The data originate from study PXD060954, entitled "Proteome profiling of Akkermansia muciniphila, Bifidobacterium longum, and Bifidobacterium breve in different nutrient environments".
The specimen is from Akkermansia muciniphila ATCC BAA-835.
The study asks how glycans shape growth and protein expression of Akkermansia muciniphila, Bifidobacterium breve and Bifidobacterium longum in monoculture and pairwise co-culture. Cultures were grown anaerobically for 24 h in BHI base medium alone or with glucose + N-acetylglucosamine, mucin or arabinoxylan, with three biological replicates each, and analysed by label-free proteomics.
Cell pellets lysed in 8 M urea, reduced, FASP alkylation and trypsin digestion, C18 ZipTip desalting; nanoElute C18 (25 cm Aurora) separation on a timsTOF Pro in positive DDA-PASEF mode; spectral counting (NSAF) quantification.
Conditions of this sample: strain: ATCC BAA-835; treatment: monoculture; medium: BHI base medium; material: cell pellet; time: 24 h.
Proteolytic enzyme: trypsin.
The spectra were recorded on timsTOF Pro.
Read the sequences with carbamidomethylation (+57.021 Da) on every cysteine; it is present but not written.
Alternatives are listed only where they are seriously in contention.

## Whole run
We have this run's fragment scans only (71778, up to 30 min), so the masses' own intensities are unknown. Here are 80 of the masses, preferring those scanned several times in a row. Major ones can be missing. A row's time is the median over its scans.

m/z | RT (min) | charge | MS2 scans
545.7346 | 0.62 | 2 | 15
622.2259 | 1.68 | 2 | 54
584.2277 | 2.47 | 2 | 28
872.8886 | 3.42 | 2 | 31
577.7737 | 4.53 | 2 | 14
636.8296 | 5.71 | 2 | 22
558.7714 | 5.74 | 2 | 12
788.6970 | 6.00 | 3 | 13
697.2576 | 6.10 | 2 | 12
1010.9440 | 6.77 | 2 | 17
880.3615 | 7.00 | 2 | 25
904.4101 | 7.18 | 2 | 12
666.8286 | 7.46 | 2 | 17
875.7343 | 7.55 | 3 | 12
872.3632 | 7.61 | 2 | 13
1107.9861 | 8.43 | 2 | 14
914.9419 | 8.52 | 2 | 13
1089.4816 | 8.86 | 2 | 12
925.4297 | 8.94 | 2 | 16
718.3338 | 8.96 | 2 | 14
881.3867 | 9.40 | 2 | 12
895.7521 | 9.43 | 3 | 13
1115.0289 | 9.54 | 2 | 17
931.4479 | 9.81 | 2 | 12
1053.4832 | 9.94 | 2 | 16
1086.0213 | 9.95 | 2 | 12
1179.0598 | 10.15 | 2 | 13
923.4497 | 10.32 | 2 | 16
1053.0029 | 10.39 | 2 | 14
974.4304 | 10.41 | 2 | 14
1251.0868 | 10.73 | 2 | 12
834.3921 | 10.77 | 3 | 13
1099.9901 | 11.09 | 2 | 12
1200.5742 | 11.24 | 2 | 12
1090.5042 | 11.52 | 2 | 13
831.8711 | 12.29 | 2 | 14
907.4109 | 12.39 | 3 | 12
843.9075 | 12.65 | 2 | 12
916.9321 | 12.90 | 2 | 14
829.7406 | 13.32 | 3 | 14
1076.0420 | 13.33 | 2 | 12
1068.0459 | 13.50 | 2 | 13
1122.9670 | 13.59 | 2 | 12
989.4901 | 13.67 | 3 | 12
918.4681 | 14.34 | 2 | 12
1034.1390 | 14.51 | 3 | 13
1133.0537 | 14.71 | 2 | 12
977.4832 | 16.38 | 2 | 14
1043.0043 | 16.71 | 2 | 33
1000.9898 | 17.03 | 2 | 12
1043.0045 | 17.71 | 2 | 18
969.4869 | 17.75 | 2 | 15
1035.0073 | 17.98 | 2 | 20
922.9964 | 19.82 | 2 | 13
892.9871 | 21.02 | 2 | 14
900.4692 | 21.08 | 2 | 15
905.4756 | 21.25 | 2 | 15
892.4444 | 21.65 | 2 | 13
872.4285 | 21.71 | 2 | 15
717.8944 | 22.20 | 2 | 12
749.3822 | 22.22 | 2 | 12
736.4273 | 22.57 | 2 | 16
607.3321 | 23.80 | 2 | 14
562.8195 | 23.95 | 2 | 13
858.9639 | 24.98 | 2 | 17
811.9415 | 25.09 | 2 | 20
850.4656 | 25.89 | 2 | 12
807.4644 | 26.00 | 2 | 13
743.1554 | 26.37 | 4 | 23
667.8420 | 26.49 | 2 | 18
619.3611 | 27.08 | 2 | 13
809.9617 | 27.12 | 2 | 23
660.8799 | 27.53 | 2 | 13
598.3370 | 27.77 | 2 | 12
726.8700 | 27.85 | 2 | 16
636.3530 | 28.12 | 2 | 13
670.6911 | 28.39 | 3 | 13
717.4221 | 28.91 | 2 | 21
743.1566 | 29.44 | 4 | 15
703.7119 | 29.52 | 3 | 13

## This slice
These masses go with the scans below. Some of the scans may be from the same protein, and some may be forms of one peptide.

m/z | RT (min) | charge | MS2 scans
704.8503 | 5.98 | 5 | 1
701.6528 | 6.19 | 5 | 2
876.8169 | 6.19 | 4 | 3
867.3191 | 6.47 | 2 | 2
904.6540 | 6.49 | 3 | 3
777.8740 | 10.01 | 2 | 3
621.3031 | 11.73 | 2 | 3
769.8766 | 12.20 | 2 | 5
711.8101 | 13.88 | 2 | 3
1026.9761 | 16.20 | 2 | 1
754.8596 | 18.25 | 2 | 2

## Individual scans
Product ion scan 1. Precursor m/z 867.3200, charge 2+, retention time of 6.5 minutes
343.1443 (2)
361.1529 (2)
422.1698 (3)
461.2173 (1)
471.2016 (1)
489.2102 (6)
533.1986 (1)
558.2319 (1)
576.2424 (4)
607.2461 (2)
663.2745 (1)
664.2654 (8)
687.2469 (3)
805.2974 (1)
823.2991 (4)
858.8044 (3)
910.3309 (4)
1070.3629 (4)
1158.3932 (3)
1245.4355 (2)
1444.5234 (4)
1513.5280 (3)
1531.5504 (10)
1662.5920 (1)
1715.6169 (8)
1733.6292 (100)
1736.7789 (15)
Peptide call: AMSAQSSCSCGGQCDK 99%
Ion assignments: 343.14 = b_4-18; 361.15 = b_4; 422.17 = y_3; 461.22 = a_5; 471.20 = b_5-18; 489.21 = b_5; 533.20 = y_4-17; 558.23 = b_6-18; 576.24 = b_6; 607.25 = y_5; 663.27 = b_7; 664.27 = y_6; 687.25 = y_12(2+); 805.30 = b_8-18; 823.30 = b_8; 858.80 = p-17(2+); 910.33 = b_9; 1070.36 = b_10; 1158.39 = y_10; 1245.44 = y_11; 1444.52 = y_13; 1513.53 = y_14-18; 1531.55 = y_14; 1662.59 = y_15; 1733.63 = p

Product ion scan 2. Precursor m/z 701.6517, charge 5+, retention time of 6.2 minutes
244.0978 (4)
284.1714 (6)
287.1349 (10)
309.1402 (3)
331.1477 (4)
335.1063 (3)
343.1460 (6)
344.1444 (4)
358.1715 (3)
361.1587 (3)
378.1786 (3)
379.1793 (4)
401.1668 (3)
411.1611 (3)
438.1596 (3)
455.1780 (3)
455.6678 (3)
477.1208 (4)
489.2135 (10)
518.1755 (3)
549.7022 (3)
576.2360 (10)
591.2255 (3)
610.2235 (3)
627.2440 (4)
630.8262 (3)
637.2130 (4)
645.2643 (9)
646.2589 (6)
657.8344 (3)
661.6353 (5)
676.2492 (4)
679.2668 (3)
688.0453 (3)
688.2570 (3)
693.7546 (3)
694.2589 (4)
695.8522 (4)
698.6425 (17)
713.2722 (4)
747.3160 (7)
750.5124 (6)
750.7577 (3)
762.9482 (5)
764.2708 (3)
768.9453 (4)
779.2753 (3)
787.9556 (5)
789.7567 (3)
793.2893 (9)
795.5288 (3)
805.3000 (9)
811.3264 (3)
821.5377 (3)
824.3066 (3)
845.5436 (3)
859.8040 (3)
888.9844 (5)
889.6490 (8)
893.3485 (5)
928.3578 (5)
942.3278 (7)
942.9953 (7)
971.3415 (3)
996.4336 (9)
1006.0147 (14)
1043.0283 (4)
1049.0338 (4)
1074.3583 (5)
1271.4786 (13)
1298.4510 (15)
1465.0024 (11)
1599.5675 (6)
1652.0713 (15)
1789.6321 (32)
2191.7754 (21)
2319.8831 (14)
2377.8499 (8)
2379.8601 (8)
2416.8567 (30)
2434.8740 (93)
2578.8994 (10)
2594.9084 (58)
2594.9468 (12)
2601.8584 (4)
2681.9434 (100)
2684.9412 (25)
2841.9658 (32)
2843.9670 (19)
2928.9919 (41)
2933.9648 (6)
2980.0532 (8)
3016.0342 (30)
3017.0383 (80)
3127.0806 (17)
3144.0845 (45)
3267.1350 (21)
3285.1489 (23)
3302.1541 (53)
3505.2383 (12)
Relative to scan 1, the neutral mass is about 1770.60 Da heavier. Shared peaks include that scan's b_4, b_5 and b_6. Shifted by that mass: that scan's y_5 to 2377.85 (y_19 here), y_6 to 2434.87 (y_20 here), y_10 to 2928.99 (y_24 here), y_11 to 3016.03 (y_25 here), y_14 to 3302.15 (y_28 here).
Peptide call: AMSAQSSCSCGGQCDKENCDCDGKCDHDHK 99%
Ion assignments: 284.17 = y_2; 287.13 = int(SAQ); 343.15 = b_4-18; 361.16 = b_4; 489.21 = b_5; 576.24 = b_6; 627.24 = y_10-18(2+); 645.26 = b_7-18; 693.75 = y_11(2+); 694.26 = y_11(2+) iso1; 793.29 = y_19(3+); 805.30 = b_8-18; 971.34 = b_18-17(2+); 996.43 = y_8; 1006.01 = y_25(3+); 1074.36 = b_28(3+); 1271.48 = y_10; 1465.00 = y_24(2+); 1599.57 = y_27-17(2+); 1789.63 = y_14; 2377.85 = y_19; 2416.86 = y_20-18; 2434.87 = y_20; 2594.91 = y_21; 2681.94 = y_22; 2841.97 = y_23; 2928.99 = y_24; 3016.03 = y_25; 3017.04 = y_25 iso1; 3127.08 = y_26-17; 3144.08 = y_26; 3285.15 = y_28-17; 3302.15 = y_28

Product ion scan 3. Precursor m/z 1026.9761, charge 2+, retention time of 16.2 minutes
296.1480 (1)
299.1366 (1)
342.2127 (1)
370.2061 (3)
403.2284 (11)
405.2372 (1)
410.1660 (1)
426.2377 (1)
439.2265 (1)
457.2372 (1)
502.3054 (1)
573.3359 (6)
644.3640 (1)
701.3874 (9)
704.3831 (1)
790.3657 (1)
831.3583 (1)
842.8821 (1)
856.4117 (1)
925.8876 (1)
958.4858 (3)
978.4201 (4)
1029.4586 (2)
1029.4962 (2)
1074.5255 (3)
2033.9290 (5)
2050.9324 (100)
Peptide call: none found

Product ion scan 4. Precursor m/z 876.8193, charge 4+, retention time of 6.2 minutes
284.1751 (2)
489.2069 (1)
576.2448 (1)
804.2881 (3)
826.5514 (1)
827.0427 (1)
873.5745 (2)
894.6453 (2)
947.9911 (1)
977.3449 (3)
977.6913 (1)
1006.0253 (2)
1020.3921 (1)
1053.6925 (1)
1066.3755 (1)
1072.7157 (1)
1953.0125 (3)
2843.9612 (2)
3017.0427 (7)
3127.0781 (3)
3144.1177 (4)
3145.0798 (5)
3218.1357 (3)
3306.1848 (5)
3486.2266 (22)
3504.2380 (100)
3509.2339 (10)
Same neutral mass as scan 2, at another charge and at about the same time. The peaks in common include scan 2's b_5, b_6, y_2, y_25(3+) and y_26.
Peptide call: AMSAQSSCSCGGQCDKENCDCDGKCDHDHK 60%
Ion assignments: 284.18 = y_2; 489.21 = b_5; 576.24 = b_6; 894.65 = y_22(3+); 947.99 = y_23(3+); 1006.03 = y_25(3+); 3127.08 = y_26-17; 3144.12 = y_26; 3504.24 = p

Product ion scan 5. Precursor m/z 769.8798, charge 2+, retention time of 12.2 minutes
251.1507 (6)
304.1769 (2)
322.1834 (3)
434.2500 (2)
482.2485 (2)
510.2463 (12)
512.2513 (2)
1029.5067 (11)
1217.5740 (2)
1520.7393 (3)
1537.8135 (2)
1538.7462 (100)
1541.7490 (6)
Peptide call: HLAGMPPTEEEISK 60%
Ion assignments: 251.15 = b_2; 304.18 = b_3-18; 322.18 = b_3; 510.25 = b_5; 1029.51 = y_9; 1217.57 = y_11; 1538.75 = p

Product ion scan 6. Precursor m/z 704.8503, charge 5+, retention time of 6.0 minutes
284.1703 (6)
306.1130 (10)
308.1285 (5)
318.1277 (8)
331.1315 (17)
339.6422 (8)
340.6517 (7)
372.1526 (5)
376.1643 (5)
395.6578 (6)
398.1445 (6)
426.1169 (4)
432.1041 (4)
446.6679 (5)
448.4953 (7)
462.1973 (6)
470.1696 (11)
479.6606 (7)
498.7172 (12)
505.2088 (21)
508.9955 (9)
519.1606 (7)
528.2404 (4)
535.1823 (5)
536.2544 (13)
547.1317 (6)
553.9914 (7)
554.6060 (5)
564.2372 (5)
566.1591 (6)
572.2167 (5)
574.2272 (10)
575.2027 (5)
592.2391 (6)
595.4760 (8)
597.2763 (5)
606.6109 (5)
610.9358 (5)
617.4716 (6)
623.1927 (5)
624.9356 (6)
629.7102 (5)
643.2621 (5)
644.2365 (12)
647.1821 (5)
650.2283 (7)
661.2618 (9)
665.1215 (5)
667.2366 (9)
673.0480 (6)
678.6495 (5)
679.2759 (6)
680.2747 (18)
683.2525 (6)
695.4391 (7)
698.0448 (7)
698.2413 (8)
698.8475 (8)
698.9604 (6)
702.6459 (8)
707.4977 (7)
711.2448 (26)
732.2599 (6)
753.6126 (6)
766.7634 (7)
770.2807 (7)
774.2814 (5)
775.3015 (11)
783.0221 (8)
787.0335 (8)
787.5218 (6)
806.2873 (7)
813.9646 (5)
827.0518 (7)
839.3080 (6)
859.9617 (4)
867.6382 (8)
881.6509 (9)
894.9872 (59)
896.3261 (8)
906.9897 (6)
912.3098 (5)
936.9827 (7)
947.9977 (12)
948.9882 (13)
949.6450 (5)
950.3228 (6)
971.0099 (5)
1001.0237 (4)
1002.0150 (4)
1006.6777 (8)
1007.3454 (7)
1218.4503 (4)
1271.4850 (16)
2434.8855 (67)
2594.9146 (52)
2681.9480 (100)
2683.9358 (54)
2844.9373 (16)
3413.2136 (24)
Against scan 2, the neutral mass is about 15.99 Da heavier. Shared peaks include that scan's y_2, y_10, y_20, y_21 and y_22. Moved by the same mass: scan 2's b_5 to 505.21, b_6 to 592.24.
Peptide call: AM[Oxidation]SAQSSCSCGGQCDKENCDCDGKCDHDHK 90%
Ion assignments: 284.17 = y_2; 306.11 = b_3; 498.72 = y_8(2+); 505.21 = b_5; 528.24 = b_6-64; 536.25 = y_4; 574.23 = b_6-18; 575.20 = b_6-17; 592.24 = b_6; 661.26 = b_7-18; 679.28 = b_7; 774.28 = y_18(3+); 775.30 = b_8-64; 839.31 = b_8; 948.00 = y_23(3+); 1271.49 = y_10; 2434.89 = y_20; 2594.91 = y_21; 2681.95 = y_22

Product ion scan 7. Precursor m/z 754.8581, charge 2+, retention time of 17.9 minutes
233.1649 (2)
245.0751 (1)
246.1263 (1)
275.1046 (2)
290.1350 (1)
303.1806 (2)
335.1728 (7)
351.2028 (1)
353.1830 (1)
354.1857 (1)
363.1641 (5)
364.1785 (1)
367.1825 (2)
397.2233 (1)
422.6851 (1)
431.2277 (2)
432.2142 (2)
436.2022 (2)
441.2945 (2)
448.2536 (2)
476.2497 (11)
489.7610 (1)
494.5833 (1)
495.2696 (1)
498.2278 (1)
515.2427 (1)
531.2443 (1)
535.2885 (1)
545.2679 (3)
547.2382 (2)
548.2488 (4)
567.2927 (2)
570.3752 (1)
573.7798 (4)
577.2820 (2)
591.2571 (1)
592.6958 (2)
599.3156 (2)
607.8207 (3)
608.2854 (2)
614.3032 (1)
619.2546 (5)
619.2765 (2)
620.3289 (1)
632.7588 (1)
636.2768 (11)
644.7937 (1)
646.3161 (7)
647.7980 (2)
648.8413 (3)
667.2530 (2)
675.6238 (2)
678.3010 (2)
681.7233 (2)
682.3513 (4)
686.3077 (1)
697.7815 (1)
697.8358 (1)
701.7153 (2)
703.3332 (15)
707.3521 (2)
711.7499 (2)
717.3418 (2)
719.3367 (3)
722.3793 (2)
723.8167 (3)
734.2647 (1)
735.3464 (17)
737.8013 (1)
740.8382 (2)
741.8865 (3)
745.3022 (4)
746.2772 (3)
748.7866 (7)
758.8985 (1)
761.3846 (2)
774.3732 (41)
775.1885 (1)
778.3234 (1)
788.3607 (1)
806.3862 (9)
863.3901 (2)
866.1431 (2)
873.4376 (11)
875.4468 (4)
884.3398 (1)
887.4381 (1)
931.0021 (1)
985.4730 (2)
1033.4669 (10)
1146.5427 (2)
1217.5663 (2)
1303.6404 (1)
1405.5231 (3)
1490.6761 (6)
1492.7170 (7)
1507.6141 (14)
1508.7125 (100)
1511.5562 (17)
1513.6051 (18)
Peptide call: ASGFLCVAGVDEAGR 99%
Ion assignments: 303.18 = y_3; 363.16 = b_4; 432.21 = y_4; 448.25 = a_5; 476.25 = b_5; 547.24 = y_5; 573.78 = y_11(2+); 608.29 = a_6; 636.28 = b_6; 646.32 = y_6; 686.31 = y_7-17; 703.33 = y_7; 707.35 = a_7; 717.34 = b_7-18; 719.34 = y_14(2+); 735.35 = b_7; 774.37 = y_8; 788.36 = b_8-18; 806.39 = b_8; 863.39 = b_9; 873.44 = y_9; 1033.47 = y_10; 1146.54 = y_11; 1508.71 = p

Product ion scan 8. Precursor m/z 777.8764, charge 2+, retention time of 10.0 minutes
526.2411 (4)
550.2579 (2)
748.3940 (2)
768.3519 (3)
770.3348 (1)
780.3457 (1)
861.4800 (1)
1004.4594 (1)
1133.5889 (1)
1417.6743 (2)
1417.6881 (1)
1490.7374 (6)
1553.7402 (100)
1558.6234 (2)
Peptide call: HLAGM[Oxidation]PPTEEEISK 60%
Ion assignments: 526.24 = b_5; 1417.69 = y_13
Apparently also in the isolation window: M[Oxidation]SDANGTIVVSSNSR/2 at m/z 777.36, with 550.26 = y_5; 748.39 = y_7; 861.48 = y_8; 1133.59 = y_11

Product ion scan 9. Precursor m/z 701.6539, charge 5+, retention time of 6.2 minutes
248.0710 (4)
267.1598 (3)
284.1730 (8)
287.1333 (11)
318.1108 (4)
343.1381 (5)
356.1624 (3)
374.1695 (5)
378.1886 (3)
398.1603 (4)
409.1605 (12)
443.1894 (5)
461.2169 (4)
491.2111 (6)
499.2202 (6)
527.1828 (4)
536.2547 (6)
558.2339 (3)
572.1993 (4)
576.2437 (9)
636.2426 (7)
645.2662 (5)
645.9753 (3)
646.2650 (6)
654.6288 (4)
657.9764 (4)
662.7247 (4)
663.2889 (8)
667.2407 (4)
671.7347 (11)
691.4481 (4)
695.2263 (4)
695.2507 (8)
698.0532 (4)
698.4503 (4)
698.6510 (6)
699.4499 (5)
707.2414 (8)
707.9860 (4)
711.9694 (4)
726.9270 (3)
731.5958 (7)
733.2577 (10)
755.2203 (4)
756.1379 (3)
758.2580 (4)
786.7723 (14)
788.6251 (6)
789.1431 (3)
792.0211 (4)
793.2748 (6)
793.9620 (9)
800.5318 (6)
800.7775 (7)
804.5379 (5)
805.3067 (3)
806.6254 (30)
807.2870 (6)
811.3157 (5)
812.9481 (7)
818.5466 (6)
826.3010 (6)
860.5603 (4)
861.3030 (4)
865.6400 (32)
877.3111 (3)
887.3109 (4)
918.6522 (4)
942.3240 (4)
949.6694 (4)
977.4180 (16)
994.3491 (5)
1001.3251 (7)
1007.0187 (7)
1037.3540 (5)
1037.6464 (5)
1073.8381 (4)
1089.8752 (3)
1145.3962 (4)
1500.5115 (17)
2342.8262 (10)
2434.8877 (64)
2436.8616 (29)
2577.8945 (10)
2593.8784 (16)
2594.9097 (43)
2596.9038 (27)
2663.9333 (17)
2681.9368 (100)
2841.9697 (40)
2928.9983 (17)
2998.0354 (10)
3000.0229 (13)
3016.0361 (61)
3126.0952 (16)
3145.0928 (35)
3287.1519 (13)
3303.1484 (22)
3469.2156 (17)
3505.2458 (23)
The same precursor as scan 2 and at about the same time. The peaks in common include scan 2's b_6, y_2, y_20, y_21, y_22, y_23, y_24 and y_25.
Peptide call: AMSAQSSCSCGGQCDKENCDCDGKCDHDHK 90%
Ion assignments: 248.07 = int(SC); 284.17 = y_2; 287.13 = int(SAQ); 343.14 = b_4-18; 536.25 = y_4; 558.23 = b_6-18; 576.24 = b_6; 636.24 = y_10(2+); 645.27 = b_7-18; 698.05 = p-18(5+); 731.60 = y_17(3+); 811.32 = y_6; 865.64 = y_21(3+); 2434.89 = y_20; 2577.89 = y_21-17; 2594.91 = y_21; 2663.93 = y_22-18; 2681.94 = y_22; 2841.97 = y_23; 2929.00 = y_24; 2998.04 = y_25-18; 3016.04 = y_25; 3126.10 = y_26-18

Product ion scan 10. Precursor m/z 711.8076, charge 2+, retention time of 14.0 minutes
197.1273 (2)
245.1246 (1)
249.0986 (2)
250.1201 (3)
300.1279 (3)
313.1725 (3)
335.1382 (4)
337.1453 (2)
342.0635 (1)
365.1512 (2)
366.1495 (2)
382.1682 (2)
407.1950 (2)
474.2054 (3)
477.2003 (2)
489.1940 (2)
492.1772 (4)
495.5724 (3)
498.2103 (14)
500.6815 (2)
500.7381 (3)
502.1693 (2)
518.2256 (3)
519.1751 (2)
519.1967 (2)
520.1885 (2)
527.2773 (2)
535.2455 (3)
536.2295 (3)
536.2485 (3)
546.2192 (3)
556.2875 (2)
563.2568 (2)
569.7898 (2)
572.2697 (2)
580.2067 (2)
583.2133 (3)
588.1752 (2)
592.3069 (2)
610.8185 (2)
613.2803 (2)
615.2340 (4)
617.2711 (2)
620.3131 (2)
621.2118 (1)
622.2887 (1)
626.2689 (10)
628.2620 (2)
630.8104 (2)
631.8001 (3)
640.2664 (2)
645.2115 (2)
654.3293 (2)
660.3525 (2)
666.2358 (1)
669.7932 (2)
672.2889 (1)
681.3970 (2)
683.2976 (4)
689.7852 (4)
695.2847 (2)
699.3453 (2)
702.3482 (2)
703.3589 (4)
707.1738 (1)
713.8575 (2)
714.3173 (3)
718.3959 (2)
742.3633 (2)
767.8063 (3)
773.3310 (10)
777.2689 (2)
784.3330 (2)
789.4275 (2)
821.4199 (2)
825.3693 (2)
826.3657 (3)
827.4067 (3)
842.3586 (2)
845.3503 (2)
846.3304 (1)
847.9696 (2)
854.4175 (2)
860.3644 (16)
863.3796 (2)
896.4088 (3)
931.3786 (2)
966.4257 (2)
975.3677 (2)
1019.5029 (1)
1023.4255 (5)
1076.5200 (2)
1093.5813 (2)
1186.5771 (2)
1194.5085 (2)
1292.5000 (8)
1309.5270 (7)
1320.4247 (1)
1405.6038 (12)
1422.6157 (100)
Peptide call: unidentified

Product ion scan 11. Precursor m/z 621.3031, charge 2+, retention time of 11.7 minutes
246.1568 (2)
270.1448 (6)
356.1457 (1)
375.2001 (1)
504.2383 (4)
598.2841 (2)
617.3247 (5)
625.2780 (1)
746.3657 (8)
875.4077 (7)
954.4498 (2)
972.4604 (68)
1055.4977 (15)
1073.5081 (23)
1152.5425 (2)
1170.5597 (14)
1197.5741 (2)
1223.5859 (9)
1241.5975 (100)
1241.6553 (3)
Peptide call: APTPEEIEEAR 99%
Ion assignments: 246.16 = y_2; 270.14 = b_3; 356.15 = int(PEE); 375.20 = y_3; 504.24 = y_4; 617.32 = y_5; 625.28 = b_6; 746.37 = y_6; 875.41 = y_7; 954.45 = y_8-18; 972.46 = y_8; 1055.50 = y_9-18; 1073.51 = y_9; 1152.54 = y_10-18; 1170.56 = y_10; 1241.60 = p

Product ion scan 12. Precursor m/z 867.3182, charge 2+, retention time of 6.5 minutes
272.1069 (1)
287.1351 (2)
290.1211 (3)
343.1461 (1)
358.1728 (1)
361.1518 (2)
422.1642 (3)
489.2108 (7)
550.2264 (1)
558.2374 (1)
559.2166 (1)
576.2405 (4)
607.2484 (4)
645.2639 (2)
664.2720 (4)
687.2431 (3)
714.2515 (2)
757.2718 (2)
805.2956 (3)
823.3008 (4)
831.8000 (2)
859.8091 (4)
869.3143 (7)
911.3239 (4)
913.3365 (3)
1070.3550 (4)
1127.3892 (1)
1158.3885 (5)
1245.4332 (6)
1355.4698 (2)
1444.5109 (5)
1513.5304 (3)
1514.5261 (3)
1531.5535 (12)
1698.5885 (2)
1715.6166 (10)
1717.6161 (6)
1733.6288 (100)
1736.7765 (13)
Same precursor as scan 1 and at about the same time. The peaks in common include that scan's y_3, y_5, y_6, y_10, y_11, y_12(2+), y_13 and y_14.
Peptide call: AMSAQSSCSCGGQCDK 99%
Ion assignments: 272.11 = b_3-18; 287.14 = int(SAQ); 290.12 = b_3; 343.15 = b_4-18; 361.15 = b_4; 422.16 = y_3; 489.21 = b_5; 550.23 = y_4; 558.24 = b_6-18; 559.22 = b_6-17; 576.24 = b_6; 607.25 = y_5; 645.26 = b_7-18; 664.27 = y_6; 687.24 = y_12(2+); 714.25 = y_13-17(2+); 757.27 = y_14-18(2+); 805.30 = b_8-18; 823.30 = b_8; 831.80 = y_15(2+); 911.32 = y_8; 1070.36 = b_10; 1127.39 = b_11; 1158.39 = y_10; 1245.43 = y_11; 1355.47 = y_12-18; 1444.51 = y_13; 1513.53 = y_14-18; 1514.53 = y_14-17; 1531.55 = y_14; 1733.63 = p

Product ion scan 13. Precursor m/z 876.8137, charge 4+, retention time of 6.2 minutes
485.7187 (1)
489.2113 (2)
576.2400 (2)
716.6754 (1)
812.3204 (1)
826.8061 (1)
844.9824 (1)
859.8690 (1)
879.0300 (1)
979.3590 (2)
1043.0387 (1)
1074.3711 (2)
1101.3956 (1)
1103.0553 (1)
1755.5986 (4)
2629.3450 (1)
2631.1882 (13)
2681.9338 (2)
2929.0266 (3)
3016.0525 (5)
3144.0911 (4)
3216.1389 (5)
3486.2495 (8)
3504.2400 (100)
Same neutral mass as scan 2, in a different charge state and at about the same time. Recurring here: scan 2's b_5, b_6, b_28(3+), y_22, y_24, y_25 and y_26.
Peptide call: AMSAQSSCSCGGQCDKENCDCDGKCDHDHK 60%
Ion assignments: 489.21 = b_5; 576.24 = b_6; 1074.37 = b_28(3+); 1101.40 = y_28(3+); 2681.93 = y_22; 2929.03 = y_24; 3016.05 = y_25; 3144.09 = y_26; 3504.24 = p

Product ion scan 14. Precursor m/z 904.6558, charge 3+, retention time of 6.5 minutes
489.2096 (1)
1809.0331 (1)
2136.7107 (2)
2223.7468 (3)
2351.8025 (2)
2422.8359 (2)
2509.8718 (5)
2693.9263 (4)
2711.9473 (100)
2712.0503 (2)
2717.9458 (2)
Compared with scan 2, this peptide measures about 792.28 Da lighter. Shared peaks include that scan's b_5. Moved by the same mass: scan 2's y_24 to 2136.71 (y_18 here), y_25 to 2223.75 (y_19 here), y_26 to 2351.80 (y_20 here), y_28 to 2509.87 (y_22 here).
Peptide call: AMSAQSSCSCGGQCDKENCDCDGK 60%
Ion assignments: 489.21 = b_5; 2136.71 = y_18; 2223.75 = y_19; 2351.80 = y_20; 2422.84 = y_21; 2509.87 = y_22; 2711.95 = p

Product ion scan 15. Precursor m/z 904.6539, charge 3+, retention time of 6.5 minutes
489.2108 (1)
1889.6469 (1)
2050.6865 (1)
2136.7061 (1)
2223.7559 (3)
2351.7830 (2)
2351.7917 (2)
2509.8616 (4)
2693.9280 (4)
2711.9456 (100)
Against scan 2, this peptide measures about 792.28 Da lighter. Recurring here: scan 2's b_5. Moved by the same mass: that scan's y_22 to 1889.65 (y_16 here), y_24 to 2136.71 (y_18 here), y_25 to 2223.76 (y_19 here), y_26 to 2351.79 (y_20 here), y_28 to 2509.86 (y_22 here).
Peptide call: AMSAQSSCSCGGQCDKENCDCDGK 60%
Ion assignments: 489.21 = b_5; 1889.65 = y_16; 2136.71 = y_18; 2223.76 = y_19; 2351.79 = y_20; 2509.86 = y_22; 2711.95 = p

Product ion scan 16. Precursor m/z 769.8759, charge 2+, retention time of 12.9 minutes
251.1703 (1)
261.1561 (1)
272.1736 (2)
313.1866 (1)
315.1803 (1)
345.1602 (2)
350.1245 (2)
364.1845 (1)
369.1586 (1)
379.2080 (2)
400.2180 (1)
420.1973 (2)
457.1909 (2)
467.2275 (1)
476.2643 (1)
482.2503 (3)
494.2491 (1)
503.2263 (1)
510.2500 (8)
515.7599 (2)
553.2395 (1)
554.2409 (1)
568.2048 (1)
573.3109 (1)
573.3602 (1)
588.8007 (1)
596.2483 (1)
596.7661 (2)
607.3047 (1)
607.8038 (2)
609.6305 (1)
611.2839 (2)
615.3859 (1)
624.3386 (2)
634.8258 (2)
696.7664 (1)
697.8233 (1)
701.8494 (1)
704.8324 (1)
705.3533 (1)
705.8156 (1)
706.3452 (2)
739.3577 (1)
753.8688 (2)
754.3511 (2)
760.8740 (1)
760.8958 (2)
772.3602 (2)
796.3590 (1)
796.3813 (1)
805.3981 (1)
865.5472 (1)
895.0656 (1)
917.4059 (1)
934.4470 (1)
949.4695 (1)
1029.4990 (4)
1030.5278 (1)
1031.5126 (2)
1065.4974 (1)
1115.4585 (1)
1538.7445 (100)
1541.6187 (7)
Peptide call: HLAGMPPTEEEISK 90%
Ion assignments: 379.21 = b_4; 476.26 = y_4; 482.25 = a_5; 510.25 = b_5; 596.77 = b_11(2+); 607.30 = b_6; 760.87 = p-18(2+); 805.40 = b_8; 934.45 = b_9; 1029.50 = y_9; 1538.74 = p

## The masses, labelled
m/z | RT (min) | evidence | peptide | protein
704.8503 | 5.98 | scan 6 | AM[Oxidation]SAQSSCSCGGQCDKENCDCDGKCDHDHK | YlbF family regulator (B2ULM1)
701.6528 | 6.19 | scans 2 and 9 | AMSAQSSCSCGGQCDKENCDCDGKCDHDHK | YlbF family regulator (B2ULM1)
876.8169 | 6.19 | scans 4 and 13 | AMSAQSSCSCGGQCDKENCDCDGKCDHDHK (uncertain) | YlbF family regulator (B2ULM1), if the peptide is right
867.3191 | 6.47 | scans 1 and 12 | AMSAQSSCSCGGQCDK | YlbF family regulator (B2ULM1)
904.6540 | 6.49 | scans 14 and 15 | AMSAQSSCSCGGQCDKENCDCDGK (uncertain) | YlbF family regulator (B2ULM1), if the peptide is right
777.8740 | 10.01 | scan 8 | HLAGM[Oxidation]PPTEEEISK (uncertain) | YlbF family regulator (B2ULM1), if the peptide is right
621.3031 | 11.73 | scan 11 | APTPEEIEEAR | YlbF family regulator (B2ULM1)
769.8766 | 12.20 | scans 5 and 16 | HLAGMPPTEEEISK | YlbF family regulator (B2ULM1)
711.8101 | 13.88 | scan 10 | unknown | -
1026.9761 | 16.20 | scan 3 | unknown | -
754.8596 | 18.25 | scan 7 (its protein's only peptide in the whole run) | ASGFLCVAGVDEAGR | rnhB (rests on one peptide)

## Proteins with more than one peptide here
- Scans 1, 2, 6, 9, 11, 12 and 16: 4 peptides of YlbF family regulator (Amuc_1588, B2ULM1). These scans cover residues 61-74, 118-128 and 131-160 of its 169 residues. Scans 4, 5, 8, 13, 14 and 15 may belong here too.